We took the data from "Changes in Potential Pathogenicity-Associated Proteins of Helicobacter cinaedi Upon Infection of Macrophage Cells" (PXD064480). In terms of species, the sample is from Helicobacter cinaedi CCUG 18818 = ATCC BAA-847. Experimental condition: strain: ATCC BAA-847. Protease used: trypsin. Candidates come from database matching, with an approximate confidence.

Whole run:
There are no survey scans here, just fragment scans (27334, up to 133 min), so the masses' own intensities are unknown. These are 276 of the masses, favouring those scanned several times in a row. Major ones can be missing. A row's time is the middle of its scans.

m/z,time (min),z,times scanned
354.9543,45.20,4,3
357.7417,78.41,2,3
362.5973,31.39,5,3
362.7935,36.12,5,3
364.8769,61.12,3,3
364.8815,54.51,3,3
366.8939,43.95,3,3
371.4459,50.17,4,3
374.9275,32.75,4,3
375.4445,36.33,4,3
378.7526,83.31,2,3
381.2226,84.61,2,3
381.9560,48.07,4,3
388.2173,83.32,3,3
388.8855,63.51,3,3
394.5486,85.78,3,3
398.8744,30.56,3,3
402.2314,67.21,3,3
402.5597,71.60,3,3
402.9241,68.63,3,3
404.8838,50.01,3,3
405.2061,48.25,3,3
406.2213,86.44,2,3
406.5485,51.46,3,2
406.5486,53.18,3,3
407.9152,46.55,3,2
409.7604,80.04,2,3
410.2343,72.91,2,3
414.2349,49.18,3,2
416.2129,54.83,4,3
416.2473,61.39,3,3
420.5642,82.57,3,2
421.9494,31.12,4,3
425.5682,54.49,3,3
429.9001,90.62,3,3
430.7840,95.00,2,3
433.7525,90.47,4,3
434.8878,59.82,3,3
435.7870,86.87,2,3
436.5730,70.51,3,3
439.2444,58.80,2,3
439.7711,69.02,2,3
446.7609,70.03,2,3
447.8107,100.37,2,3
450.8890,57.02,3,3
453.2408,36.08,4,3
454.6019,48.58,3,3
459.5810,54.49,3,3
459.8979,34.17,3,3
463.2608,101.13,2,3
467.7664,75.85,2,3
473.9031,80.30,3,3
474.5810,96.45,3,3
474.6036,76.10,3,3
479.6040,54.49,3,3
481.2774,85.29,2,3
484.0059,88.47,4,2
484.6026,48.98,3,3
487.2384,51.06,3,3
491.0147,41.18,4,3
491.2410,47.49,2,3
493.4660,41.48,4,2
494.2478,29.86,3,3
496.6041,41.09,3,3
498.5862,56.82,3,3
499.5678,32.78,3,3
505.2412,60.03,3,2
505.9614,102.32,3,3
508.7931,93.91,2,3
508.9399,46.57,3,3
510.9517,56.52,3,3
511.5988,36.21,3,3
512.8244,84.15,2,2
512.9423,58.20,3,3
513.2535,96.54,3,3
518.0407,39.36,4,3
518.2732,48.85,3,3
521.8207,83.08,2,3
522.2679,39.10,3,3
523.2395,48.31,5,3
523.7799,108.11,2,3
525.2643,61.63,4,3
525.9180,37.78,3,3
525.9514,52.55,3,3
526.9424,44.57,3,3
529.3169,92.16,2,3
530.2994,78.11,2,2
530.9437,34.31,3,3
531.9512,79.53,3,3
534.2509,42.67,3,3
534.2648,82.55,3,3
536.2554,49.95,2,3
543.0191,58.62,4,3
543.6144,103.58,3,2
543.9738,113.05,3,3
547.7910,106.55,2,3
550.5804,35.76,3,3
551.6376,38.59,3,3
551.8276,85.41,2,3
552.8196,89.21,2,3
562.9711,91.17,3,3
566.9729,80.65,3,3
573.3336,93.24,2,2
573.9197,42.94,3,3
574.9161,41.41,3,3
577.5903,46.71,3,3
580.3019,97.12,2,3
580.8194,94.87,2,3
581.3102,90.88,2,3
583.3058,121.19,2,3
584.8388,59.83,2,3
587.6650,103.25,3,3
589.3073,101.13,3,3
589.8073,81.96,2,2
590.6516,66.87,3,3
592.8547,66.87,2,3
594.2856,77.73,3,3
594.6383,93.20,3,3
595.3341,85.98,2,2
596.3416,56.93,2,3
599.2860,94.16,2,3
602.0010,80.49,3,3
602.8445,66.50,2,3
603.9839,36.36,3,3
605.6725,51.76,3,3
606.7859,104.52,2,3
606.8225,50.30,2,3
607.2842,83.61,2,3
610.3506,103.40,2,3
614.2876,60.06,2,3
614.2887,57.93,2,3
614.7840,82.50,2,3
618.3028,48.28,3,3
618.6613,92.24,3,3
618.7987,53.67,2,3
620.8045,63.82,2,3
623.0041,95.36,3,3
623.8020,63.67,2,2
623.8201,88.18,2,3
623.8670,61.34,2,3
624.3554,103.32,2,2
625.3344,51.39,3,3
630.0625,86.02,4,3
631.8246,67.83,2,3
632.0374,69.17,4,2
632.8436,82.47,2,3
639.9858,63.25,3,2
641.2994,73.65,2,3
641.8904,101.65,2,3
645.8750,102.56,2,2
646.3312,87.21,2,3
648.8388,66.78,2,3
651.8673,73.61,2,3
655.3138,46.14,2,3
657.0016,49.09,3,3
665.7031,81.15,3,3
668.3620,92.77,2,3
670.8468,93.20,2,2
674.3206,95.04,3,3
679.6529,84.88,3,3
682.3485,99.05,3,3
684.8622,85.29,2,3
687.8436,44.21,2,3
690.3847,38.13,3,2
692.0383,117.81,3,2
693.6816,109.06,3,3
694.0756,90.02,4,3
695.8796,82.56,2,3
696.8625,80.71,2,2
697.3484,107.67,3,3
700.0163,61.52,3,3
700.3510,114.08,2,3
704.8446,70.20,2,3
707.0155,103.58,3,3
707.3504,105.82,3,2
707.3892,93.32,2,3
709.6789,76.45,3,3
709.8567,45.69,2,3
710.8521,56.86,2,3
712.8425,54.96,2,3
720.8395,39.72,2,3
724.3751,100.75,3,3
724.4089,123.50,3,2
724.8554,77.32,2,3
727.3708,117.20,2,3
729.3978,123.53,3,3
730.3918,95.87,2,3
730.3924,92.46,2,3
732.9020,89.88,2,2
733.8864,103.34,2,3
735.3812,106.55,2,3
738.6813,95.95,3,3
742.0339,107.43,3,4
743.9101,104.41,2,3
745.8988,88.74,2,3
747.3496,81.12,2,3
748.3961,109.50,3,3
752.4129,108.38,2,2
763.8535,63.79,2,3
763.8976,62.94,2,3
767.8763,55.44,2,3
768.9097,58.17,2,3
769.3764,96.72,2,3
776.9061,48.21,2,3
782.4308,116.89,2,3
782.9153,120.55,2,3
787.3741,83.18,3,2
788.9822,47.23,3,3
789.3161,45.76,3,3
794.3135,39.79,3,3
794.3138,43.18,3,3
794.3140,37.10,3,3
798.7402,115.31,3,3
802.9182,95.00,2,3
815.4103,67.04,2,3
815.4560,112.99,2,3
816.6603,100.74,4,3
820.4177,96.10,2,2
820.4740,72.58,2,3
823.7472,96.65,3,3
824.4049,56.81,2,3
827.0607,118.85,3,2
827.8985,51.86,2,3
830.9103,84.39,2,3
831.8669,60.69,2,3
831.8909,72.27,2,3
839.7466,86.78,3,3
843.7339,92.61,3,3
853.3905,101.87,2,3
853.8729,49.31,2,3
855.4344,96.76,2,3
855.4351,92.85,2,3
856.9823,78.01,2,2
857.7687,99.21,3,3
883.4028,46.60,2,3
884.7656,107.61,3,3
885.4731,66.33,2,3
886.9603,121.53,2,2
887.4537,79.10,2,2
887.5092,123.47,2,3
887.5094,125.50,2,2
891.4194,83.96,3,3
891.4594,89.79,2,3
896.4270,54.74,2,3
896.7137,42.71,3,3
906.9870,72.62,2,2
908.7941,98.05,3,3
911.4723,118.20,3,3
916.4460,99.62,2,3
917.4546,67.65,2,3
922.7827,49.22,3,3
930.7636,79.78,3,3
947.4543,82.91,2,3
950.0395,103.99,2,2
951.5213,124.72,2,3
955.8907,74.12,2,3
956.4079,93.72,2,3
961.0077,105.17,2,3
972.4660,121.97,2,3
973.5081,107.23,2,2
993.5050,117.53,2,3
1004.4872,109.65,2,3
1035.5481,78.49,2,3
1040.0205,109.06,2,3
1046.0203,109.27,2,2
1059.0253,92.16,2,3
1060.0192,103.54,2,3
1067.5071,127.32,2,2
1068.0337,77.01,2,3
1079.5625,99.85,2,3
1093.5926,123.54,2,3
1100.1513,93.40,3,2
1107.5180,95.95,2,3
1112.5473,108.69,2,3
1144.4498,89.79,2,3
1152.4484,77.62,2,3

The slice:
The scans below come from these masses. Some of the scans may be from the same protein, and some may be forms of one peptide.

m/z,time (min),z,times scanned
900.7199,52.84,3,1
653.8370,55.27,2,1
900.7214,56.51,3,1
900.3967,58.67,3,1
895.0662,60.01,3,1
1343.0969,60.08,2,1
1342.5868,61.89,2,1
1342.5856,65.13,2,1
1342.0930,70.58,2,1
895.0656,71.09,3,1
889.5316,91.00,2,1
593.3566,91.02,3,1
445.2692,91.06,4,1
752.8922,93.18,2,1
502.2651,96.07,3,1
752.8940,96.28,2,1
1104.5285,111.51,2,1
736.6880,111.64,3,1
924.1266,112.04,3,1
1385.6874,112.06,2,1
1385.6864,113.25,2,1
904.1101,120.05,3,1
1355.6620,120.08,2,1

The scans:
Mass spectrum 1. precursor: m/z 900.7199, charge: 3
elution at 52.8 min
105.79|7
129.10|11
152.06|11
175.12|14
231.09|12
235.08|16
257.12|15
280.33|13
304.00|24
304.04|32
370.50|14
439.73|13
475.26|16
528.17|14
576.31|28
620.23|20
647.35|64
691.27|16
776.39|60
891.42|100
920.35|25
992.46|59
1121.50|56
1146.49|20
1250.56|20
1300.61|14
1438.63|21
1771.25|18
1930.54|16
Peak labels: 175.12 -> y(1); 475.26 -> y(4); 576.31 -> y(5); 647.35 -> y(6); 776.39 -> y(7); 891.42 -> y(8); 992.46 -> y(9); 1121.50 -> y(10); 1250.56 -> y(11); 1438.63 -> y(13); 235.08 -> b(2); 620.23 -> b(5); 691.27 -> b(6); 920.35 -> b(8); 257.12 -> internal QQ
Candidate sequences:
- SM(ox)QQEANDIQTSTEETN(deam)EATSNVR (0.99)

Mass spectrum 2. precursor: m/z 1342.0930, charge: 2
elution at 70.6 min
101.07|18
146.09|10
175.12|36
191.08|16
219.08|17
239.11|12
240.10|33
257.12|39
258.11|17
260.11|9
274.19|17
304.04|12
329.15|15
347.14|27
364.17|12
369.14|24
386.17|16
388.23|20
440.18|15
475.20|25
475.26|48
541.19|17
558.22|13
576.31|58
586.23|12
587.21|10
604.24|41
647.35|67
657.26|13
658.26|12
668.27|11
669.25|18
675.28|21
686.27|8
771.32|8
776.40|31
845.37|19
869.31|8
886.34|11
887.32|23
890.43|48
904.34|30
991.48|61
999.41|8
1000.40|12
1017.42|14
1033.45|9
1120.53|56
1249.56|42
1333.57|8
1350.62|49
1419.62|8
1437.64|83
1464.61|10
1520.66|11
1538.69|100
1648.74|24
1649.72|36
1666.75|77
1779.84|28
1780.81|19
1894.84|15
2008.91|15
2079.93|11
Compared with scan 1, the neutral mass is about 16.97 Da lighter. Recurring here: that scan's y(1), y(4), y(5), y(6) and y(7).
Peak labels: 175.12 -> y(1); 274.19 -> y(2); 388.23 -> y(3); 475.26 -> y(4); 576.31 -> y(5); 647.35 -> y(6); 776.40 -> y(7); 890.43 -> y(8); 991.48 -> y(9); 1120.53 -> y(10); 1249.56 -> y(11); 1350.62 -> y(12); 1437.64 -> y(13); 1538.69 -> y(14); 1666.75 -> y(15); 1779.84 -> y(16); 1894.84 -> y(17); 2008.91 -> y(18); 2079.93 -> y(19); 219.08 -> b(2); 347.14 -> b(3); 475.20 -> b(4); 604.24 -> b(5); 675.28 -> b(6); 904.34 -> b(8); 1017.42 -> b(9); 1333.57 -> b(12); 1419.62 -> y(13)-H2O; 1648.74 -> y(15)-H2O; 1649.72 -> y(15)-NH3; 586.23 -> b(5)-H2O; 587.21 -> b(5)-NH3; 657.26 -> b(6)-H2O; 658.26 -> b(6)-NH3; 886.34 -> b(8)-H2O; 887.32 -> b(8)-NH3; 999.41 -> b(9)-H2O; 1000.40 -> b(9)-NH3; 191.08 -> a(2); 240.10 -> internal QE-H2O; 257.12 -> internal QQ; 258.11 -> internal QE; 260.11 -> internal MQ; 329.15 -> internal QEA; 386.17 -> internal QQE; 101.07 -> imm(Q)
Candidate sequences:
- SMQQEANDIQTSTEETNEATSNVR (0.99)

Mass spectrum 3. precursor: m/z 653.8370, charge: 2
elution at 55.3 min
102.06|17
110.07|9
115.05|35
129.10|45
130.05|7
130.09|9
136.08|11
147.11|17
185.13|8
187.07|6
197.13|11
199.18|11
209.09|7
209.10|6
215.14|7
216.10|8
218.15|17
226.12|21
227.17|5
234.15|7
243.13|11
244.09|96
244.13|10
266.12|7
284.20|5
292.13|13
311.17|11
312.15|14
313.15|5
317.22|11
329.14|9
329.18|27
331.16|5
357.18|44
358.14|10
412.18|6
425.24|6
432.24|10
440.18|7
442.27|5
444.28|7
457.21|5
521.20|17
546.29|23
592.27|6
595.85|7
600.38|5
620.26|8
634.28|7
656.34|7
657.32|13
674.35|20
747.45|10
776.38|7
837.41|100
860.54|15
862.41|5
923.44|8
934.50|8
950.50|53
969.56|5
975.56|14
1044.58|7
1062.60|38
Peak labels: 147.11 -> y(1); 218.15 -> y(2); 317.22 -> y(3); 432.24 -> y(4); 546.29 -> y(5); 674.35 -> y(6); 837.41 -> y(7); 950.50 -> y(8); 115.05 -> b(2); 244.09 -> b(3); 357.18 -> b(4); 129.10 -> y(1)-H2O; 130.09 -> y(1)-NH3; 657.32 -> y(6)-NH3; 216.10 -> a(3); 329.18 -> a(4); 187.07 -> internal GE; 199.18 -> internal II-CO; 215.14 -> internal EI-CO; 227.17 -> internal II; 243.13 -> internal EI; 292.13 -> internal YQ; 329.14 -> internal NDV; 358.14 -> internal QND; 457.21 -> internal QNDV; 521.20 -> internal YQND; 102.06 -> imm(E); 136.08 -> imm(Y)
Candidate sequences:
- GGEIIYQNDVAK (0.99)

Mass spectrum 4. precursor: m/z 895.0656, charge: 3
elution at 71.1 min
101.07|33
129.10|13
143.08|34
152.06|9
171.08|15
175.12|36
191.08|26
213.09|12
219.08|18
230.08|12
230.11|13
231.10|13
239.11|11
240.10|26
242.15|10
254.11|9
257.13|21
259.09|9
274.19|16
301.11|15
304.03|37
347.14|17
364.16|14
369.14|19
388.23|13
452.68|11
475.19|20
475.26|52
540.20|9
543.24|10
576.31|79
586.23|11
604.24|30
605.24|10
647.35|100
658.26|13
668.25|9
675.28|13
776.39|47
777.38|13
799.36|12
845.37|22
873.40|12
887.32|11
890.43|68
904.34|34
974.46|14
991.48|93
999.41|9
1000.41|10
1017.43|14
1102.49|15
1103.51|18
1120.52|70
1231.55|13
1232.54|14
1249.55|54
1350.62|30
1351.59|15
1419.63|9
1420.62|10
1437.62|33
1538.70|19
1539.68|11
Same neutral mass as scan 2, at another charge. Recurring here: scan 2's y(5), y(6), y(7), y(8), y(9), y(10), y(12) and y(14).
Peak labels: 175.12 -> y(1); 274.19 -> y(2); 388.23 -> y(3); 475.26 -> y(4); 576.31 -> y(5); 647.35 -> y(6); 776.39 -> y(7); 890.43 -> y(8); 991.48 -> y(9); 1120.52 -> y(10); 1350.62 -> y(12); 1538.70 -> y(14); 219.08 -> b(2); 347.14 -> b(3); 475.19 -> b(4); 604.24 -> b(5); 675.28 -> b(6); 904.34 -> b(8); 1017.43 -> b(9); 873.40 -> y(8)-NH3; 974.46 -> y(9)-NH3; 1103.51 -> y(10)-NH3; 1231.55 -> y(11)-H2O; 1232.54 -> y(11)-NH3; 1419.63 -> y(13)-H2O; 1420.62 -> y(13)-NH3; 586.23 -> b(5)-H2O; 887.32 -> b(8)-NH3; 999.41 -> b(9)-H2O; 1000.41 -> b(9)-NH3; 191.08 -> a(2); 213.09 -> internal TE-H2O; 230.08 -> internal ND; 230.11 -> internal QT; 231.10 -> internal TE; 242.15 -> internal IQ; 257.13 -> internal QQ; 259.09 -> internal EE; 301.11 -> internal AND; 101.07 -> imm(Q)
Candidate sequences:
- SMQQEANDIQTSTEETNEATSNVR (0.99)

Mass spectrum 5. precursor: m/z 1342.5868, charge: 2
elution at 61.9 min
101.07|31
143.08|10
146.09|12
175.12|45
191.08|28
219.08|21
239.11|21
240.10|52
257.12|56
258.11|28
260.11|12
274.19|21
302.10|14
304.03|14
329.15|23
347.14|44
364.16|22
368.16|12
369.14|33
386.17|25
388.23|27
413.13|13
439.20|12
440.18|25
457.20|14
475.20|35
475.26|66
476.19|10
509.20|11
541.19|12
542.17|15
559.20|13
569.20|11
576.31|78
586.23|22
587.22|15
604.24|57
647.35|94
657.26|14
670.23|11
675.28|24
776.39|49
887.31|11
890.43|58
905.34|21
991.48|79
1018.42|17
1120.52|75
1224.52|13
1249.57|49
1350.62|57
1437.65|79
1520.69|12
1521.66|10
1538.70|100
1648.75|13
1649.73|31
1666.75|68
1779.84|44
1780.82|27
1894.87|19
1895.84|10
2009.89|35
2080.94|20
Against scan 4, this peptide measures about 0.98 Da heavier. Shared peaks include scan 4's y(5), y(6), y(7), y(8), y(9), y(10), y(12) and y(14). Shifted by that mass: that scan's b(8) to 905.34, b(9) to 1018.42.
Peak labels: 175.12 -> y(1); 274.19 -> y(2); 388.23 -> y(3); 475.26 -> y(4); 576.31 -> y(5); 647.35 -> y(6); 776.39 -> y(7); 890.43 -> y(8); 991.48 -> y(9); 1120.52 -> y(10); 1249.57 -> y(11); 1350.62 -> y(12); 1437.65 -> y(13); 1538.70 -> y(14); 1666.75 -> y(15); 1779.84 -> y(16); 1894.87 -> y(17); 2009.89 -> y(18); 2080.94 -> y(19); 219.08 -> b(2); 347.14 -> b(3); 475.20 -> b(4); 604.24 -> b(5); 675.28 -> b(6); 905.34 -> b(8); 1018.42 -> b(9); 1520.69 -> y(14)-H2O; 1521.66 -> y(14)-NH3; 1648.75 -> y(15)-H2O; 1649.73 -> y(15)-NH3; 586.23 -> b(5)-H2O; 587.22 -> b(5)-NH3; 887.31 -> b(8)-H2O; 191.08 -> a(2); 240.10 -> internal QE-H2O; 257.12 -> internal QQ; 258.11 -> internal QE; 260.11 -> internal MQ; 302.10 -> internal AN(deam)D; 329.15 -> internal QEA; 368.16 -> internal QQE-H2O; 386.17 -> internal QQE; 101.07 -> imm(Q)
Candidate sequences:
- SMQQEAN(deam)DIQTSTEETNEATSNVR (0.98)

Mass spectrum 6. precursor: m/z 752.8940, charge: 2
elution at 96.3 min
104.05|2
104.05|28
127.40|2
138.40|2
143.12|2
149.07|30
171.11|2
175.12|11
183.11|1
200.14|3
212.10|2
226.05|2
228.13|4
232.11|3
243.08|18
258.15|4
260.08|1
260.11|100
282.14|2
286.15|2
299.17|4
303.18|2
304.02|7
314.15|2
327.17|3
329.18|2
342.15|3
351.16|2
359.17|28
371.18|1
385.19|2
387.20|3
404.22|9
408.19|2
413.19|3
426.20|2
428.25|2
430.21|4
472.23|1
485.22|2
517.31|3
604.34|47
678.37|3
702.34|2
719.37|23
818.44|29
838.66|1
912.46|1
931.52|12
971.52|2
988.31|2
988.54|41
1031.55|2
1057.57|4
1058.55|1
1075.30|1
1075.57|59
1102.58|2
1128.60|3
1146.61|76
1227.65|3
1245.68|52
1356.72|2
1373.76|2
Peak labels: 175.12 -> y(1); 303.18 -> y(2); 404.22 -> y(3); 517.31 -> y(4); 604.34 -> y(5); 719.37 -> y(6); 818.44 -> y(7); 931.52 -> y(8); 988.54 -> y(9); 1075.57 -> y(10); 1146.61 -> y(11); 1245.68 -> y(12); 260.11 -> b(2); 359.17 -> b(3); 430.21 -> b(4); 286.15 -> y(2)-NH3; 387.20 -> y(3)-NH3; 702.34 -> y(6)-NH3; 971.52 -> y(9)-NH3; 1057.57 -> y(10)-H2O; 1058.55 -> y(10)-NH3; 1128.60 -> y(11)-H2O; 1356.72 -> y(13)-NH3; 678.37 -> y(13)-H2O 2+; 243.08 -> b(2)-NH3; 342.15 -> b(3)-NH3; 413.19 -> b(4)-NH3; 232.11 -> a(2); 143.12 -> internal VA-CO; 171.11 -> internal VA; 200.14 -> internal QV-CO; 228.13 -> internal QV; 258.15 -> internal VAS; 299.17 -> internal QVA; 329.18 -> internal ASGL; 104.05 -> imm(M)
Candidate sequences:
- MQVASGLVDSLTQR (0.99)

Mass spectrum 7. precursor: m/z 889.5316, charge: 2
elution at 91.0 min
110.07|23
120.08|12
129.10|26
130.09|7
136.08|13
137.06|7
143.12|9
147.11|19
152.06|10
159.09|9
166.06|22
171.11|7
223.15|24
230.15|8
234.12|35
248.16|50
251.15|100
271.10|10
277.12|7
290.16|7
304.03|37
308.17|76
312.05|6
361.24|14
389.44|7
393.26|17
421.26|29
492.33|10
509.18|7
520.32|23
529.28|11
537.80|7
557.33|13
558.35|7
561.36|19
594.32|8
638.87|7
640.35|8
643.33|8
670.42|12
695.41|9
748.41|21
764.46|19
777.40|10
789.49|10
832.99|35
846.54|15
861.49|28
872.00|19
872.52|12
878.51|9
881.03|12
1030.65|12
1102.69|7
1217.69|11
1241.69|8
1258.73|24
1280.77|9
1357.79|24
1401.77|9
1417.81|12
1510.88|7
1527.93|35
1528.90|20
Peak labels: 147.11 -> y(1); 248.16 -> y(2); 361.24 -> y(3); 561.36 -> y(5); 789.49 -> y(7); 1030.65 -> y(9); 1258.73 -> y(11); 1357.79 -> y(12); 1527.93 -> y(14); 764.46 -> y(14) 2+; 832.99 -> y(15) 2+; 251.15 -> b(2); 308.17 -> b(3); 421.26 -> b(4); 520.32 -> b(5); 748.41 -> b(7); 861.49 -> b(8); 1102.69 -> b(10); 1217.69 -> b(11); 1417.81 -> b(13); 129.10 -> y(1)-H2O; 130.09 -> y(1)-NH3; 230.15 -> y(2)-H2O; 1241.69 -> y(11)-NH3; 1510.88 -> y(14)-NH3; 290.16 -> b(3)-H2O; 223.15 -> a(2); 393.26 -> a(4); 492.33 -> a(5); 881.03 -> p-NH3 2+; 143.12 -> internal GI-CO; 171.11 -> internal GI; 110.07 -> imm(H)
Candidate sequences:
- LHGIVNNLKLDSLITK (0.99)

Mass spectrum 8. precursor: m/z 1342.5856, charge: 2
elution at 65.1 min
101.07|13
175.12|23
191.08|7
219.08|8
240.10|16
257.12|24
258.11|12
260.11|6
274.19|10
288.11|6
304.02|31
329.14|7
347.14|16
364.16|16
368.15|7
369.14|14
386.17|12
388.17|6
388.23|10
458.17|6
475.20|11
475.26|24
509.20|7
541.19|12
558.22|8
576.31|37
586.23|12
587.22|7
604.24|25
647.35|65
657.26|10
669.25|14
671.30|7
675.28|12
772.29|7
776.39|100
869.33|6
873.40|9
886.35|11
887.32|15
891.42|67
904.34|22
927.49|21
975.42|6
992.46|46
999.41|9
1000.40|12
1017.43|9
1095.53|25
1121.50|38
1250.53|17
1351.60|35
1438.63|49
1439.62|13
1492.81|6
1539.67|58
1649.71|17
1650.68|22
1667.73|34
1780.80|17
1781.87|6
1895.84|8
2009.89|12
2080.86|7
The same precursor as scan 5, but 3 min later. A modification may sit on another residue here, which would move the fragments between the two sites. Shared peaks include scan 5's y(1), y(2), y(3), y(4), y(5), y(6), y(7) and y(18).
Peak labels: 175.12 -> y(1); 274.19 -> y(2); 388.23 -> y(3); 475.26 -> y(4); 576.31 -> y(5); 647.35 -> y(6); 776.39 -> y(7); 891.42 -> y(8); 992.46 -> y(9); 1121.50 -> y(10); 1351.60 -> y(12); 1438.63 -> y(13); 1539.67 -> y(14); 1667.73 -> y(15); 1780.80 -> y(16); 1895.84 -> y(17); 2009.89 -> y(18); 219.08 -> b(2); 347.14 -> b(3); 475.20 -> b(4); 604.24 -> b(5); 675.28 -> b(6); 904.34 -> b(8); 1017.43 -> b(9); 873.40 -> y(8)-H2O; 1649.71 -> y(15)-H2O; 458.17 -> b(4)-NH3; 586.23 -> b(5)-H2O; 587.22 -> b(5)-NH3; 657.26 -> b(6)-H2O; 772.29 -> b(7)-NH3; 886.35 -> b(8)-H2O; 887.32 -> b(8)-NH3; 999.41 -> b(9)-H2O; 1000.40 -> b(9)-NH3; 191.08 -> a(2); 240.10 -> internal QE-H2O; 257.12 -> internal QQ; 258.11 -> internal QE; 260.11 -> internal MQ; 329.14 -> internal QEA; 368.15 -> internal QQE-H2O; 386.17 -> internal QQE; 101.07 -> imm(Q)
Candidate sequences:
- SMQQEANDIQTSTEETN(deam)EATSNVR (0.99)

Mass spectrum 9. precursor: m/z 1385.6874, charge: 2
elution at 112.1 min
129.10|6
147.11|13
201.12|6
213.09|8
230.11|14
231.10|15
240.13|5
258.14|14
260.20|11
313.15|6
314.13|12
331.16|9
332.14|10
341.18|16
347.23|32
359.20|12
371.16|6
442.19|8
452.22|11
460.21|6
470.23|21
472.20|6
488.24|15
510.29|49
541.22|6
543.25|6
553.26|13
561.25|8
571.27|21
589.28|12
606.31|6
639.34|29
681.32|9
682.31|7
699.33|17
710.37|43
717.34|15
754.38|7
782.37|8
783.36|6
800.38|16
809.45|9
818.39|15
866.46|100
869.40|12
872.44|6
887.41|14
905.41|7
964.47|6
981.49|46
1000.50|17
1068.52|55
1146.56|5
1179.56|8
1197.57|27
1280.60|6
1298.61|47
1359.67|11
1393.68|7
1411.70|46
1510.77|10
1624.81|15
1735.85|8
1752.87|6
Peak labels: 147.11 -> y(1); 260.20 -> y(2); 347.23 -> y(3); 510.29 -> y(4); 639.34 -> y(5); 710.37 -> y(6); 866.46 -> y(8); 981.49 -> y(9); 1068.52 -> y(10); 1197.57 -> y(11); 1298.61 -> y(12); 1411.70 -> y(13); 1510.77 -> y(14); 1624.81 -> y(15); 1752.87 -> y(16); 258.14 -> b(3); 359.20 -> b(4); 488.24 -> b(5); 589.28 -> b(6); 717.34 -> b(7); 818.39 -> b(8); 905.41 -> b(9); 1146.56 -> b(11); 1359.67 -> b(13); 129.10 -> y(1)-H2O; 964.47 -> y(9)-NH3; 1179.56 -> y(11)-H2O; 1280.60 -> y(12)-H2O; 1393.68 -> y(13)-H2O; 1735.85 -> y(16)-NH3; 240.13 -> b(3)-H2O; 341.18 -> b(4)-H2O; 470.23 -> b(5)-H2O; 571.27 -> b(6)-H2O; 699.33 -> b(7)-H2O; 800.38 -> b(8)-H2O; 887.41 -> b(9)-H2O; 1000.50 -> b(10)-H2O; 201.12 -> internal VT; 213.09 -> internal TE-H2O; 230.11 -> internal TQ; 231.10 -> internal TE; 313.15 -> internal TQT-H2O; 314.13 -> internal TET-H2O; 331.16 -> internal TQT; 332.14 -> internal TET; 460.21 -> internal TETQ
Candidate sequences:
- TGVTETQTSLQNVLTESN(deam)GVAEYSIK (0.99)

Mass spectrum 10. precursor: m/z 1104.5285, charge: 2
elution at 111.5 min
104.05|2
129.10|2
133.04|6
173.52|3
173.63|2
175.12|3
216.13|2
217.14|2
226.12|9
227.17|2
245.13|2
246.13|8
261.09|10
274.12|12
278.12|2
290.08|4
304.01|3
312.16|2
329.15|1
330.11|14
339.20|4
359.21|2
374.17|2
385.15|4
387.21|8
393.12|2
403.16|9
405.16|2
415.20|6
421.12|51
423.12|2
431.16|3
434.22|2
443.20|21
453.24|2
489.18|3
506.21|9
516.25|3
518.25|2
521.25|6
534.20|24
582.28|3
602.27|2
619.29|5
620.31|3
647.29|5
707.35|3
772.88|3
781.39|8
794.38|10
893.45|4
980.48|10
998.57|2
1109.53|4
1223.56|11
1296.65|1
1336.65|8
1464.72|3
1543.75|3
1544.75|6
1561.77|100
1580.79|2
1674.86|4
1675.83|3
Peak labels: 175.12 -> y(1); 434.22 -> y(3); 521.25 -> y(4); 707.35 -> y(6); 794.38 -> y(7); 893.45 -> y(8); 980.48 -> y(9); 1109.53 -> y(10); 1223.56 -> y(11); 1336.65 -> y(12); 1464.72 -> y(13); 1561.77 -> y(14); 781.39 -> y(14) 2+; 1674.86 -> y(15); 261.09 -> b(2); 421.12 -> b(3); 534.20 -> b(4); 647.29 -> b(5); 1543.75 -> y(14)-H2O; 1544.75 -> y(14)-NH3; 772.88 -> y(14)-NH3 2+; 393.12 -> a(3); 506.21 -> a(4); 619.29 -> a(5); 226.12 -> internal PQ; 227.17 -> internal LI; 246.13 -> internal C(cam)L-CO; 274.12 -> internal C(cam)L; 290.08 -> internal EC(cam); 339.20 -> internal IPQ; 385.15 -> internal EC(cam)L-H2O; 387.21 -> internal C(cam)LI; 403.16 -> internal EC(cam)L; 582.28 -> internal PQLNE; 104.05 -> imm(M); 133.04 -> imm(C(cam))
Candidate sequences:
- MEC(cam)LIPQLNESVSSVSC(cam)VR (0.99)

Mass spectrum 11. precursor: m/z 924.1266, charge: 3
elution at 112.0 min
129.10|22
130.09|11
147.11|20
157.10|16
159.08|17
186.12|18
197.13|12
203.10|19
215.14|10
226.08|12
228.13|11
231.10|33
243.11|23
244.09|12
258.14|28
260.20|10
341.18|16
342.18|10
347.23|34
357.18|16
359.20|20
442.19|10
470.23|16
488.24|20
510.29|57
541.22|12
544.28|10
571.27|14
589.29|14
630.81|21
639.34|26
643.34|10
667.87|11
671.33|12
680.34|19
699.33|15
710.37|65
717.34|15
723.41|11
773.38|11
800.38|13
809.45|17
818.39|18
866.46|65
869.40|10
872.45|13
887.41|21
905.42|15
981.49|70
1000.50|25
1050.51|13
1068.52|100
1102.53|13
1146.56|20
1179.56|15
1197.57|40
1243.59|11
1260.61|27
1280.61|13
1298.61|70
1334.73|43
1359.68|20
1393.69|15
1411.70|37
The same neutral mass as scan 9, at another charge and at about the same time. Shared peaks include that scan's y(5), y(6), y(8), y(9), y(10), y(11), y(12) and y(13).
Peak labels: 147.11 -> y(1); 260.20 -> y(2); 347.23 -> y(3); 510.29 -> y(4); 639.34 -> y(5); 710.37 -> y(6); 866.46 -> y(8); 981.49 -> y(9); 1068.52 -> y(10); 1197.57 -> y(11); 1298.61 -> y(12); 1411.70 -> y(13); 159.08 -> b(2); 258.14 -> b(3); 359.20 -> b(4); 488.24 -> b(5); 589.29 -> b(6); 717.34 -> b(7); 818.39 -> b(8); 905.42 -> b(9); 1146.56 -> b(11); 1260.61 -> b(12); 1359.68 -> b(13); 129.10 -> y(1)-H2O; 130.09 -> y(1)-NH3; 1050.51 -> y(10)-H2O; 1179.56 -> y(11)-H2O; 1280.61 -> y(12)-H2O; 1393.69 -> y(13)-H2O; 341.18 -> b(4)-H2O; 470.23 -> b(5)-H2O; 571.27 -> b(6)-H2O; 699.33 -> b(7)-H2O; 800.38 -> b(8)-H2O; 887.41 -> b(9)-H2O; 1000.50 -> b(10)-H2O; 1243.59 -> b(12)-NH3; 157.10 -> internal GV; 197.13 -> internal LT-H2O; 203.10 -> internal TE-CO; 215.14 -> internal LT; 228.13 -> internal GVA; 231.10 -> internal TE; 243.11 -> internal QN; 342.18 -> internal QNV; 357.18 -> internal GVAE
Candidate sequences:
- TGVTETQTSLQNVLTESN(deam)GVAEYSIK (0.99)

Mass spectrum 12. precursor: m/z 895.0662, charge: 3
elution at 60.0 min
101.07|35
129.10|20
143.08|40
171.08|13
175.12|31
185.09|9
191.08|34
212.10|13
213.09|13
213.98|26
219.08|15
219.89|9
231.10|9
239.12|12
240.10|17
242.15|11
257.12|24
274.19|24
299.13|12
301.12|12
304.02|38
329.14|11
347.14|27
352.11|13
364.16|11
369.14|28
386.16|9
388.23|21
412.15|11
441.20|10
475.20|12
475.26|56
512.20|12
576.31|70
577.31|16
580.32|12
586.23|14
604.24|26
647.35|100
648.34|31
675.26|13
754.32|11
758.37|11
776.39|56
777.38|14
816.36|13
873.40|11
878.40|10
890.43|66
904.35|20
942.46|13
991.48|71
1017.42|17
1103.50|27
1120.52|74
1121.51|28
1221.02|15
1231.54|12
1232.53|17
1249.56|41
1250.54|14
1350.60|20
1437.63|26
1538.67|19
The same precursor as scan 4, but 11 min earlier. Shared peaks include scan 4's y(5), y(6), y(7), y(8), y(9), y(10), y(12) and y(14).
Peak labels: 175.12 -> y(1); 274.19 -> y(2); 388.23 -> y(3); 475.26 -> y(4); 576.31 -> y(5); 647.35 -> y(6); 776.39 -> y(7); 890.43 -> y(8); 991.48 -> y(9); 1120.52 -> y(10); 1249.56 -> y(11); 1350.60 -> y(12); 1437.63 -> y(13); 1538.67 -> y(14); 219.08 -> b(2); 347.14 -> b(3); 475.20 -> b(4); 604.24 -> b(5); 675.26 -> b(6); 904.35 -> b(8); 1017.42 -> b(9); 758.37 -> y(7)-H2O; 873.40 -> y(8)-NH3; 1103.50 -> y(10)-NH3; 1231.54 -> y(11)-H2O; 1232.53 -> y(11)-NH3; 586.23 -> b(5)-H2O; 191.08 -> a(2); 213.09 -> internal TE-H2O; 231.10 -> internal TE; 242.15 -> internal IQ; 257.12 -> internal QQ; 329.14 -> internal QEA; 386.16 -> internal QQE; 101.07 -> imm(Q)
Candidate sequences:
- SMQQEANDIQTSTEETNEATSNVR (0.99)

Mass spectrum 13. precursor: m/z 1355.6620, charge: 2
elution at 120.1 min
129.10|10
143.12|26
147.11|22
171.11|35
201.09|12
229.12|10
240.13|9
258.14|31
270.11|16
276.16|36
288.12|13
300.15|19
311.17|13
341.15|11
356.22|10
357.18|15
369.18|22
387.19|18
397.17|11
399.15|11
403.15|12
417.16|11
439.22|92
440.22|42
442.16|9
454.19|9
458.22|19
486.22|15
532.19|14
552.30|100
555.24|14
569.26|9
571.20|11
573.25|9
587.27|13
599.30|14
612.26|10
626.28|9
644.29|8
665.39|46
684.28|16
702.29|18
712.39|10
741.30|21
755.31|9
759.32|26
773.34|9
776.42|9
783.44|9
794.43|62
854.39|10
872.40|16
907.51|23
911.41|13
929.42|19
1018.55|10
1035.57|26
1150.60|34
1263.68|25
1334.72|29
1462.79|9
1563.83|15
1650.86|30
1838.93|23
Peak labels: 147.11 -> y(1); 276.16 -> y(2); 439.22 -> y(3); 552.30 -> y(4); 665.39 -> y(5); 794.43 -> y(6); 907.51 -> y(7); 1035.57 -> y(8); 1150.60 -> y(9); 1263.68 -> y(10); 1334.72 -> y(11); 1462.79 -> y(12); 1563.83 -> y(13); 1650.86 -> y(14); 1838.93 -> y(16); 171.11 -> b(2); 300.15 -> b(3); 387.19 -> b(4); 458.22 -> b(5); 587.27 -> b(6); 702.29 -> b(7); 759.32 -> b(8); 872.40 -> b(9); 929.42 -> b(10); 129.10 -> y(1)-H2O; 258.14 -> y(2)-H2O; 776.42 -> y(6)-H2O; 1018.55 -> y(8)-NH3; 369.18 -> b(4)-H2O; 440.22 -> b(5)-H2O; 569.26 -> b(6)-H2O; 684.28 -> b(7)-H2O; 741.30 -> b(8)-H2O; 854.39 -> b(9)-H2O; 911.41 -> b(10)-H2O; 143.12 -> a(2); 201.09 -> internal AE; 229.12 -> internal VE; 270.11 -> internal ESA-H2O; 288.12 -> internal ESA; 356.22 -> internal IEI; 357.18 -> internal LDQ; 403.15 -> internal SAED; 417.16 -> internal ESAE; 486.22 -> internal DQIE
Candidate sequences:
- AVESAEDGLGMSTQALDQIEILYEK (0.99)

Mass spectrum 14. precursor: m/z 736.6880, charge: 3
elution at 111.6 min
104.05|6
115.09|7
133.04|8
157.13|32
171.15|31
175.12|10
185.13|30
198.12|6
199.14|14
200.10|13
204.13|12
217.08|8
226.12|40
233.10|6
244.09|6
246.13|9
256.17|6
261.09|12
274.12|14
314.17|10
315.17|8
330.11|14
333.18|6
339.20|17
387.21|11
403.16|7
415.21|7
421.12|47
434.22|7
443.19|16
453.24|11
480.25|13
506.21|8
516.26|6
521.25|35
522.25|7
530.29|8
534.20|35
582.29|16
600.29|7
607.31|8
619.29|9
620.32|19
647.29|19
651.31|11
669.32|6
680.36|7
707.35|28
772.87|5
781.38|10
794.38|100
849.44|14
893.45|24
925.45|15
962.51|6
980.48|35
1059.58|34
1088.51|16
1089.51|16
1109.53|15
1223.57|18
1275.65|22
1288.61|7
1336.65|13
Same neutral mass as scan 10, at another charge and at about the same time. The peaks in common include that scan's y(6), y(7), y(8), y(9), y(10), y(11), y(12) and y(14) 2+.
Peak labels: 175.12 -> y(1); 434.22 -> y(3); 521.25 -> y(4); 620.32 -> y(5); 707.35 -> y(6); 794.38 -> y(7); 893.45 -> y(8); 980.48 -> y(9); 1109.53 -> y(10); 1223.57 -> y(11); 1336.65 -> y(12); 781.38 -> y(14) 2+; 261.09 -> b(2); 421.12 -> b(3); 534.20 -> b(4); 647.29 -> b(5); 772.87 -> y(14)-NH3 2+; 233.10 -> a(2); 506.21 -> a(4); 619.29 -> a(5); 198.12 -> internal PQ-CO; 217.08 -> internal ES; 226.12 -> internal PQ; 244.09 -> internal NE; 246.13 -> internal C(cam)L-CO; 274.12 -> internal C(cam)L; 339.20 -> internal IPQ; 387.21 -> internal C(cam)LI; 403.16 -> internal EC(cam)L; 453.24 -> internal PQLN; 582.29 -> internal PQLNE; 669.32 -> internal PQLNES; 104.05 -> imm(M); 133.04 -> imm(C(cam))
Candidate sequences:
- MEC(cam)LIPQLNESVSSVSC(cam)VR (0.99)
Probably co-isolated: ALAQYMNSLFEGK (2+), giving 185.13 -> b(2); 204.13 -> y(2); 256.17 -> b(3); 333.18 -> y(3); 480.25 -> y(4); 680.36 -> y(6); 925.45 -> y(8); 1088.51 -> y(9)

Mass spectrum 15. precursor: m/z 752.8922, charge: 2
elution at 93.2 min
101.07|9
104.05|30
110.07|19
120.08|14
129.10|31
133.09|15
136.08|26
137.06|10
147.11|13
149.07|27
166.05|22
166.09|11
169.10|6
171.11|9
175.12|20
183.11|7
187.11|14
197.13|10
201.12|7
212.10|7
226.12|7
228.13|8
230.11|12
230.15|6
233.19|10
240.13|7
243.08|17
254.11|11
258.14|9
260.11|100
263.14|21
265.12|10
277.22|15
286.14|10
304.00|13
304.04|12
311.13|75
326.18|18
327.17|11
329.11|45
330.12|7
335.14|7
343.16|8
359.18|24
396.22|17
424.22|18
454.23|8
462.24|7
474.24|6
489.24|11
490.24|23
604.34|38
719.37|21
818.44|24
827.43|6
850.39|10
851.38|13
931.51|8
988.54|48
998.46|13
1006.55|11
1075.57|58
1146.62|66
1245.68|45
Same precursor as scan 6, but 3 min earlier. Recurring here: scan 6's y(5), y(6), y(7), y(8), y(9), y(10), y(11) and y(12).
Peak labels: 175.12 -> y(1); 604.34 -> y(5); 719.37 -> y(6); 818.44 -> y(7); 931.51 -> y(8); 988.54 -> y(9); 1075.57 -> y(10); 1146.62 -> y(11); 1245.68 -> y(12); 260.11 -> b(2); 359.18 -> b(3); 243.08 -> b(2)-NH3; 171.11 -> internal VA; 183.11 -> internal SL-H2O; 201.12 -> internal SL; 212.10 -> internal TQ-H2O; 228.13 -> internal QV; 230.11 -> internal TQ; 240.13 -> internal VAS-H2O; 258.14 -> internal VAS; 101.07 -> imm(Q); 104.05 -> imm(M)
Candidate sequences:
- MQVASGLVDSLTQR (0.99)

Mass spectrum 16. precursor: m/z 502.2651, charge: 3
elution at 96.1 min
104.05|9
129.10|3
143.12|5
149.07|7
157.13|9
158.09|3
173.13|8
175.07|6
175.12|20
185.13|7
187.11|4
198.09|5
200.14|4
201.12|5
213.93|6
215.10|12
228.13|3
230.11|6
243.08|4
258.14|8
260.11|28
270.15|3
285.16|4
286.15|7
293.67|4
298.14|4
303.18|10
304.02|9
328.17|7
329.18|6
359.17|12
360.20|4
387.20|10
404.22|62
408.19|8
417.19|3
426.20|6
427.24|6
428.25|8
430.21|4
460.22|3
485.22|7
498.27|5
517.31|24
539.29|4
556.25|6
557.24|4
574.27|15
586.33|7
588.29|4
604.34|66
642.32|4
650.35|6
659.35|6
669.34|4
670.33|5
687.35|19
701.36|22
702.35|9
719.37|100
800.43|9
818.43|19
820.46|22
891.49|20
The same neutral mass as scan 6, in a different charge state and at about the same time. Shared peaks include that scan's b(4), y(1), y(2), y(3), y(4), y(5), y(6) and y(7).
Peak labels: 175.12 -> y(1); 303.18 -> y(2); 404.22 -> y(3); 517.31 -> y(4); 604.34 -> y(5); 719.37 -> y(6); 818.43 -> y(7); 260.11 -> b(2); 359.17 -> b(3); 430.21 -> b(4); 574.27 -> b(6); 687.35 -> b(7); 158.09 -> y(1)-NH3; 286.15 -> y(2)-NH3; 387.20 -> y(3)-NH3; 586.33 -> y(5)-H2O; 293.67 -> y(5)-H2O 2+; 701.36 -> y(6)-H2O; 800.43 -> y(7)-H2O; 243.08 -> b(2)-NH3; 556.25 -> b(6)-H2O; 557.24 -> b(6)-NH3; 669.34 -> b(7)-H2O; 670.33 -> b(7)-NH3; 659.35 -> a(7); 173.13 -> internal SL-CO; 187.11 -> internal VD-CO; 200.14 -> internal QV-CO; 201.12 -> internal SL; 215.10 -> internal VD; 228.13 -> internal QV; 230.11 -> internal TQ; 258.14 -> internal VAS; 329.18 -> internal ASGL; 104.05 -> imm(M)
Candidate sequences:
- MQVASGLVDSLTQR (0.99)

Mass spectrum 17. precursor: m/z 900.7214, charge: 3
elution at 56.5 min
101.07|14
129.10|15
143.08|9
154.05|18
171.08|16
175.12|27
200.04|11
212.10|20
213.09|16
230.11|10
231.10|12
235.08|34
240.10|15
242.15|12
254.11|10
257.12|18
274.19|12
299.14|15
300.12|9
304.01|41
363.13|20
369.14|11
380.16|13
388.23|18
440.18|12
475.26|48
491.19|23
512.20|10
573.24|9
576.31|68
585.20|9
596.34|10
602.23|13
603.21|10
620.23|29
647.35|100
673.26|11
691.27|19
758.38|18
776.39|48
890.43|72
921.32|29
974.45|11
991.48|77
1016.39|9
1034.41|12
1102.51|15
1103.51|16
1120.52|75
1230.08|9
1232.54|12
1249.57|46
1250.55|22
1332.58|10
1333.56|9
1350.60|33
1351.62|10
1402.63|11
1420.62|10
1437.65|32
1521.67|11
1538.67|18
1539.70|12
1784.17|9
Same precursor as scan 1, but 4 min later. A modification may sit on another residue here, which would move the fragments between the two sites. The peaks in common include that scan's b(2), b(5), b(6), y(1), y(4), y(5), y(6) and y(7).
Peak labels: 175.12 -> y(1); 274.19 -> y(2); 388.23 -> y(3); 475.26 -> y(4); 576.31 -> y(5); 647.35 -> y(6); 776.39 -> y(7); 890.43 -> y(8); 991.48 -> y(9); 1120.52 -> y(10); 1249.57 -> y(11); 1350.60 -> y(12); 1437.65 -> y(13); 235.08 -> b(2); 363.13 -> b(3); 491.19 -> b(4); 620.23 -> b(5); 691.27 -> b(6); 921.32 -> b(8); 1034.41 -> b(9); 758.38 -> y(7)-H2O; 974.45 -> y(9)-NH3; 1102.51 -> y(10)-H2O; 1103.51 -> y(10)-NH3; 1232.54 -> y(11)-NH3; 1420.62 -> y(13)-NH3; 1521.67 -> y(14)-NH3; 171.08 -> b(2)-CH4SO; 299.14 -> b(3)-CH4SO; 602.23 -> b(5)-H2O; 603.21 -> b(5)-NH3; 673.26 -> b(6)-H2O; 1016.39 -> b(9)-H2O; 212.10 -> internal QT-H2O; 213.09 -> internal TE-H2O; 230.11 -> internal QT; 231.10 -> internal TE; 242.15 -> internal IQ; 257.12 -> internal QQ; 101.07 -> imm(Q)
Candidate sequences:
- SM(ox)QQEAN(deam)DIQTSTEETNEATSNVR (0.90)

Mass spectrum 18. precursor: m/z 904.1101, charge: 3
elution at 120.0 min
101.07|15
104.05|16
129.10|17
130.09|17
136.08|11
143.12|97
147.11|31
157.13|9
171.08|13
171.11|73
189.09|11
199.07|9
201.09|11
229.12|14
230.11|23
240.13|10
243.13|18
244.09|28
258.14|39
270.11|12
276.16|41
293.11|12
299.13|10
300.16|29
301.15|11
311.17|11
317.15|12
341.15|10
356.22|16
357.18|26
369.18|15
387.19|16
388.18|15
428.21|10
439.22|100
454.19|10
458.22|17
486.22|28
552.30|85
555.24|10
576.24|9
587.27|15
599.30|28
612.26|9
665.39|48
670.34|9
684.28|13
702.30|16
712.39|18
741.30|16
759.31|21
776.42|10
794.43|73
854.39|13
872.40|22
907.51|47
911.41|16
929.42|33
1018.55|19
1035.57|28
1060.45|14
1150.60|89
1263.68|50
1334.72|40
The same neutral mass as scan 13, at another charge and at about the same time. Shared peaks include that scan's y(4), y(5), y(6), y(7), y(8), y(9), y(10) and y(11).
Peak labels: 147.11 -> y(1); 276.16 -> y(2); 439.22 -> y(3); 552.30 -> y(4); 665.39 -> y(5); 794.43 -> y(6); 907.51 -> y(7); 1035.57 -> y(8); 1150.60 -> y(9); 1263.68 -> y(10); 1334.72 -> y(11); 171.11 -> b(2); 300.16 -> b(3); 387.19 -> b(4); 458.22 -> b(5); 587.27 -> b(6); 702.30 -> b(7); 759.31 -> b(8); 872.40 -> b(9); 929.42 -> b(10); 1060.45 -> b(11); 129.10 -> y(1)-H2O; 130.09 -> y(1)-NH3; 258.14 -> y(2)-H2O; 776.42 -> y(6)-H2O; 1018.55 -> y(8)-NH3; 369.18 -> b(4)-H2O; 684.28 -> b(7)-H2O; 741.30 -> b(8)-H2O; 854.39 -> b(9)-H2O; 911.41 -> b(10)-H2O; 143.12 -> a(2); 171.08 -> internal ST-H2O; 189.09 -> internal ST; 201.09 -> internal AE; 229.12 -> internal VE; 230.11 -> internal TQ; 243.13 -> internal IE; 244.09 -> internal DQ; 293.11 -> internal YE; 299.13 -> internal STQ-H2O; 301.15 -> internal TQA; 317.15 -> internal STQ; 356.22 -> internal IEI; 357.18 -> internal LDQ; 388.18 -> internal STQA; 428.21 -> internal QALD; 486.22 -> internal DQIE; 101.07 -> imm(Q); 104.05 -> imm(M); 136.08 -> imm(Y)
Candidate sequences:
- AVESAEDGLGMSTQALDQIEILYEK (0.99)

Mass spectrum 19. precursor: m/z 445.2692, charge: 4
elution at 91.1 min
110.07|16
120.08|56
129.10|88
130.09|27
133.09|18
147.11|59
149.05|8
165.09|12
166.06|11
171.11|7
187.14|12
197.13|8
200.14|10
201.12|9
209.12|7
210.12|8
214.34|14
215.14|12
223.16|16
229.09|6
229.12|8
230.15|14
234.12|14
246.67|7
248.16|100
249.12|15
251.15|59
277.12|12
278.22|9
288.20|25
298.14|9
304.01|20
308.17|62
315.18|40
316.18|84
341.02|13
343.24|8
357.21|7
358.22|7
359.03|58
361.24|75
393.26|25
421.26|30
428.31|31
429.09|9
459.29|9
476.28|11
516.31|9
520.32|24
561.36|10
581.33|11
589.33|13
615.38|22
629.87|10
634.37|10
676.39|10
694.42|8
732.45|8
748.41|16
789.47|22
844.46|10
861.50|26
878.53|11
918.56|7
Same neutral mass as scan 7, at another charge and at about the same time. Shared peaks include scan 7's b(5), b(7), b(8), y(1), y(2), y(3), y(5) and y(7).
Peak labels: 147.11 -> y(1); 248.16 -> y(2); 361.24 -> y(3); 561.36 -> y(5); 676.39 -> y(6); 789.47 -> y(7); 459.29 -> y(8) 2+; 629.87 -> y(11) 2+; 251.15 -> b(2); 308.17 -> b(3); 421.26 -> b(4); 520.32 -> b(5); 634.37 -> b(6); 748.41 -> b(7); 861.50 -> b(8); 129.10 -> y(1)-H2O; 130.09 -> y(1)-NH3; 230.15 -> y(2)-H2O; 343.24 -> y(3)-H2O; 844.46 -> b(8)-NH3; 223.16 -> a(2); 393.26 -> a(4); 171.11 -> internal GI; 187.14 -> internal IT-CO; 201.12 -> internal SL; 215.14 -> internal IT; 229.09 -> internal NN; 229.12 -> internal LD; 357.21 -> internal KLD; 110.07 -> imm(H)
Candidate sequences:
- LHGIVNNLKLDSLITK (0.99)

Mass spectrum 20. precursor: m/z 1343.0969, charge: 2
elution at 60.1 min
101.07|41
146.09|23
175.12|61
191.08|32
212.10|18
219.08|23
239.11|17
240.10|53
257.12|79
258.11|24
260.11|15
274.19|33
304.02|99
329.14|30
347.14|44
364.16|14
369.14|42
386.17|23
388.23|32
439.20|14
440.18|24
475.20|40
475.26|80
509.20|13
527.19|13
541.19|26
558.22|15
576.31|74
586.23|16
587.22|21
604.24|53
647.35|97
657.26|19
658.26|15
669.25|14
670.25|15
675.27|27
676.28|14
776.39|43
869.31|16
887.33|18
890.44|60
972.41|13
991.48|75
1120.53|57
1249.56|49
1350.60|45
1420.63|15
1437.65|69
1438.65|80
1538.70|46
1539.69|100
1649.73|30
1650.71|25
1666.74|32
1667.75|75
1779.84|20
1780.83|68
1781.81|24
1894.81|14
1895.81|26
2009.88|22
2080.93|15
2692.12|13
Peak labels: 175.12 -> y(1); 274.19 -> y(2); 388.23 -> y(3); 475.26 -> y(4); 576.31 -> y(5); 647.35 -> y(6); 776.39 -> y(7); 890.44 -> y(8); 991.48 -> y(9); 1120.53 -> y(10); 1249.56 -> y(11); 1350.60 -> y(12); 1437.65 -> y(13); 1538.70 -> y(14); 1666.74 -> y(15); 1779.84 -> y(16); 219.08 -> b(2); 347.14 -> b(3); 475.20 -> b(4); 604.24 -> b(5); 675.27 -> b(6); 1420.63 -> y(13)-NH3; 1649.73 -> y(15)-NH3; 586.23 -> b(5)-H2O; 587.22 -> b(5)-NH3; 657.26 -> b(6)-H2O; 658.26 -> b(6)-NH3; 887.33 -> b(8)-NH3; 191.08 -> a(2); 257.12 -> internal QQ; 260.11 -> internal MQ; 329.14 -> internal QEA; 386.17 -> internal QQE; 101.07 -> imm(Q); 1438.65 -> y(13) iso1; 1539.69 -> y(14) iso1; 1667.75 -> y(15) iso1; 1780.83 -> y(16) iso1
Candidate sequences:
- SMQQEANDIQTSTEETNEATSNVR isolated at M+2 (0.85)
- SMQQEANDIQ(deam)TSTEETNEATSNVR isolated at M+1 (0.10)
- SMQQEAN(deam)DIQTSTEETNEATSNVR isolated at M+1 (0.05)
Deamidation and a 13C precursor both add about 1 Da.

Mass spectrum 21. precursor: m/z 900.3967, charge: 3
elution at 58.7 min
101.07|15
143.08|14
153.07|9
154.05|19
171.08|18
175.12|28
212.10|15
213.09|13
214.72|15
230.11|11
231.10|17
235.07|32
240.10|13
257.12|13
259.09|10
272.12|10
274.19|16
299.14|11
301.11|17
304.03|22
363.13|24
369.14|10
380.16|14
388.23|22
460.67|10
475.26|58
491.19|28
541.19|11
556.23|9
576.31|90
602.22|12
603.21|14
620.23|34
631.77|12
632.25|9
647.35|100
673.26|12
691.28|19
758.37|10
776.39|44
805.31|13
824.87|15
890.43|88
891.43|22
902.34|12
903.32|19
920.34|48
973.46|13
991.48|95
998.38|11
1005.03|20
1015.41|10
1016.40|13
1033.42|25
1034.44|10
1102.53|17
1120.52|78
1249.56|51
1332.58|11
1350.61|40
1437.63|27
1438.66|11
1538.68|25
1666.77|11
Compared with scan 1, this peptide measures about 0.97 Da lighter. The peaks in common include scan 1's b(5), b(6), b(8), y(1), y(4), y(5), y(6) and y(7). Moved by the same mass: that scan's y(8) to 890.43, y(9) to 991.48, y(10) to 1120.52, y(13) to 1437.63.
Peak labels: 175.12 -> y(1); 274.19 -> y(2); 388.23 -> y(3); 475.26 -> y(4); 576.31 -> y(5); 647.35 -> y(6); 776.39 -> y(7); 890.43 -> y(8); 991.48 -> y(9); 1120.52 -> y(10); 1249.56 -> y(11); 1350.61 -> y(12); 1437.63 -> y(13); 1538.68 -> y(14); 1666.77 -> y(15); 235.07 -> b(2); 363.13 -> b(3); 491.19 -> b(4); 620.23 -> b(5); 691.28 -> b(6); 805.31 -> b(7); 920.34 -> b(8); 1033.42 -> b(9); 758.37 -> y(7)-H2O; 973.46 -> y(9)-H2O; 1102.53 -> y(10)-H2O; 824.87 -> y(15)-H2O 2+; 171.08 -> b(2)-CH4SO; 299.14 -> b(3)-CH4SO; 602.22 -> b(5)-H2O; 603.21 -> b(5)-NH3; 673.26 -> b(6)-H2O; 902.34 -> b(8)-H2O; 903.32 -> b(8)-NH3; 1015.41 -> b(9)-H2O; 1016.40 -> b(9)-NH3; 212.10 -> internal QT-H2O; 213.09 -> internal TE-H2O; 230.11 -> internal QT; 231.10 -> internal TE; 257.12 -> internal QQ; 259.09 -> internal EE; 301.11 -> internal AND; 101.07 -> imm(Q)
Candidate sequences:
- SM(ox)QQEANDIQTSTEETNEATSNVR (0.99)

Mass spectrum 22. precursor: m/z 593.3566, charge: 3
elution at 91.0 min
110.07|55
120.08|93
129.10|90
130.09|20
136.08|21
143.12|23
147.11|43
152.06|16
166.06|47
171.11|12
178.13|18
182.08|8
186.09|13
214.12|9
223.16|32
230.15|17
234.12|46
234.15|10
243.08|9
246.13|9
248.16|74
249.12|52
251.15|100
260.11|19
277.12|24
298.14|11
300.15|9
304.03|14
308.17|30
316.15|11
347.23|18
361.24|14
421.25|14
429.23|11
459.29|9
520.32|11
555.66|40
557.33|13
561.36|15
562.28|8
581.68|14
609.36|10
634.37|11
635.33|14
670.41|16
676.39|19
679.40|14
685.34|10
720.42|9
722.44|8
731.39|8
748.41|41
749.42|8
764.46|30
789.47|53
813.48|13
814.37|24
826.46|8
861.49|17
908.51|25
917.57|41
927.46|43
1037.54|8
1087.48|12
Same neutral mass as scan 19, at another charge and at about the same time. The peaks in common include scan 19's b(8), y(1), y(2), y(3), y(5), y(6), y(7) and y(8) 2+.
Peak labels: 147.11 -> y(1); 248.16 -> y(2); 361.24 -> y(3); 561.36 -> y(5); 676.39 -> y(6); 789.47 -> y(7); 917.57 -> y(8); 459.29 -> y(8) 2+; 679.40 -> y(12) 2+; 764.46 -> y(14) 2+; 555.66 -> y(15) 3+; 251.15 -> b(2); 308.17 -> b(3); 421.25 -> b(4); 520.32 -> b(5); 634.37 -> b(6); 748.41 -> b(7); 861.49 -> b(8); 609.36 -> b(11) 2+; 129.10 -> y(1)-H2O; 130.09 -> y(1)-NH3; 230.15 -> y(2)-H2O; 731.39 -> b(7)-NH3; 223.16 -> a(2); 720.42 -> a(7); 143.12 -> internal GI-CO; 171.11 -> internal GI; 214.12 -> internal VN; 298.14 -> internal LDS-H2O; 316.15 -> internal LDS; 429.23 -> internal LDSL; 110.07 -> imm(H)
Candidate sequences:
- LHGIVNNLKLDSLITK (0.99)

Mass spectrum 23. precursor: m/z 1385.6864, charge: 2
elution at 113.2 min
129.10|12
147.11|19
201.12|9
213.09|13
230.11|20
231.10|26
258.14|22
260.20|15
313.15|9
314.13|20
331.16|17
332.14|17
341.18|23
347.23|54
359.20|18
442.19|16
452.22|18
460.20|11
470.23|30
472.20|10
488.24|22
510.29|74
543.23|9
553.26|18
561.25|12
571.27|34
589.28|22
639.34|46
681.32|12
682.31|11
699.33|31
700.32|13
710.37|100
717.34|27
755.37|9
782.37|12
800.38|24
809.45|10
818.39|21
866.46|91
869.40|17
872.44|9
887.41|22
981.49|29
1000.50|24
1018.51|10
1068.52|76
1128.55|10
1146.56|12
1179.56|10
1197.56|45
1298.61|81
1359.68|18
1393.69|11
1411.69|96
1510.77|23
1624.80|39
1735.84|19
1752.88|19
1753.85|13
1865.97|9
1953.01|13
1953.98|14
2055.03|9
Same neutral mass as scan 11, at another charge. The peaks in common include scan 11's y(5), y(6), y(8), y(9), y(10), y(11), y(12) and y(13).
Peak labels: 147.11 -> y(1); 260.20 -> y(2); 347.23 -> y(3); 510.29 -> y(4); 639.34 -> y(5); 710.37 -> y(6); 866.46 -> y(8); 981.49 -> y(9); 1068.52 -> y(10); 1197.56 -> y(11); 1298.61 -> y(12); 1411.69 -> y(13); 1510.77 -> y(14); 1624.80 -> y(15); 1752.88 -> y(16); 258.14 -> b(3); 359.20 -> b(4); 488.24 -> b(5); 589.28 -> b(6); 717.34 -> b(7); 818.39 -> b(8); 1018.51 -> b(10); 1146.56 -> b(11); 1359.68 -> b(13); 129.10 -> y(1)-H2O; 1179.56 -> y(11)-H2O; 1393.69 -> y(13)-H2O; 1735.84 -> y(16)-NH3; 341.18 -> b(4)-H2O; 470.23 -> b(5)-H2O; 571.27 -> b(6)-H2O; 699.33 -> b(7)-H2O; 800.38 -> b(8)-H2O; 887.41 -> b(9)-H2O; 1000.50 -> b(10)-H2O; 1128.55 -> b(11)-H2O; 201.12 -> internal VT; 213.09 -> internal TE-H2O; 230.11 -> internal TQ; 231.10 -> internal TE; 313.15 -> internal TQT-H2O; 314.13 -> internal TET-H2O; 331.16 -> internal TQT; 332.14 -> internal TET; 460.20 -> internal TETQ
Candidate sequences:
- TGVTETQTSLQNVLTESN(deam)GVAEYSIK (0.99)

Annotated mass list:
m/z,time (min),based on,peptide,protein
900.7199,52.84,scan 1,SM(ox)QQEANDIQTSTEETN(deam)EATSNVR,Hemolysin secretion protein (A0AAI8MNZ3)
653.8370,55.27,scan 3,GGEIIYQNDVAK,Hemolysin secretion protein (A0AAI8MNZ3)
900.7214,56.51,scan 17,SM(ox)QQEAN(deam)DIQTSTEETNEATSNVR,Hemolysin secretion protein (A0AAI8MNZ3)
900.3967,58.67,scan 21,SM(ox)QQEANDIQTSTEETNEATSNVR,Hemolysin secretion protein (A0AAI8MNZ3)
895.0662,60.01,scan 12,SMQQEANDIQTSTEETNEATSNVR,Hemolysin secretion protein (A0AAI8MNZ3)
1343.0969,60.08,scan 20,SMQQEANDIQTSTEETNEATSNVR isolated at M+2,Hemolysin secretion protein (A0AAI8MNZ3)
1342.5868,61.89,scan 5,SMQQEAN(deam)DIQTSTEETNEATSNVR,Hemolysin secretion protein (A0AAI8MNZ3)
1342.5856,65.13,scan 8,SMQQEANDIQTSTEETN(deam)EATSNVR,Hemolysin secretion protein (A0AAI8MNZ3)
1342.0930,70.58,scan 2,SMQQEANDIQTSTEETNEATSNVR,Hemolysin secretion protein (A0AAI8MNZ3)
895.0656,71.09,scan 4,SMQQEANDIQTSTEETNEATSNVR,Hemolysin secretion protein (A0AAI8MNZ3)
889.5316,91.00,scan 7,LHGIVNNLKLDSLITK,Hemolysin secretion protein (A0AAI8MNZ3)
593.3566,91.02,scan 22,LHGIVNNLKLDSLITK,Hemolysin secretion protein (A0AAI8MNZ3)
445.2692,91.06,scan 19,LHGIVNNLKLDSLITK,Hemolysin secretion protein (A0AAI8MNZ3)
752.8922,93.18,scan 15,MQVASGLVDSLTQR,Hemolysin secretion protein (A0AAI8MNZ3)
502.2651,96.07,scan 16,MQVASGLVDSLTQR,Hemolysin secretion protein (A0AAI8MNZ3)
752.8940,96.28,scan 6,MQVASGLVDSLTQR,Hemolysin secretion protein (A0AAI8MNZ3)
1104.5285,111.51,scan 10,MEC(cam)LIPQLNESVSSVSC(cam)VR,Hemolysin secretion protein (A0AAI8MNZ3)
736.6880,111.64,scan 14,MEC(cam)LIPQLNESVSSVSC(cam)VR,Hemolysin secretion protein (A0AAI8MNZ3)
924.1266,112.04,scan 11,TGVTETQTSLQNVLTESN(deam)GVAEYSIK,Hemolysin secretion protein (A0AAI8MNZ3)
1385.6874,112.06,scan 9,TGVTETQTSLQNVLTESN(deam)GVAEYSIK,Hemolysin secretion protein (A0AAI8MNZ3)
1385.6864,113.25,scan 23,TGVTETQTSLQNVLTESN(deam)GVAEYSIK,Hemolysin secretion protein (A0AAI8MNZ3)
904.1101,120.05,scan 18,AVESAEDGLGMSTQALDQIEILYEK,Hemolysin secretion protein (A0AAI8MNZ3)
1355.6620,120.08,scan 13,AVESAEDGLGMSTQALDQIEILYEK,Hemolysin secretion protein (A0AAI8MNZ3)

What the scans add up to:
- Scans 1, 2, 3, 4, 5, 6, 7, 8, 9, 10, 11, 12, 13, 14, 15, 16, 17, 18, 19, 20, 21, 22 and 23: 7 peptides of Hemolysin secretion protein (HCBAA847_2012, A0AAI8MNZ3). These scans cover residues 46-57, 62-80, 123-187, 253-276 and 282-297 of its 460 residues.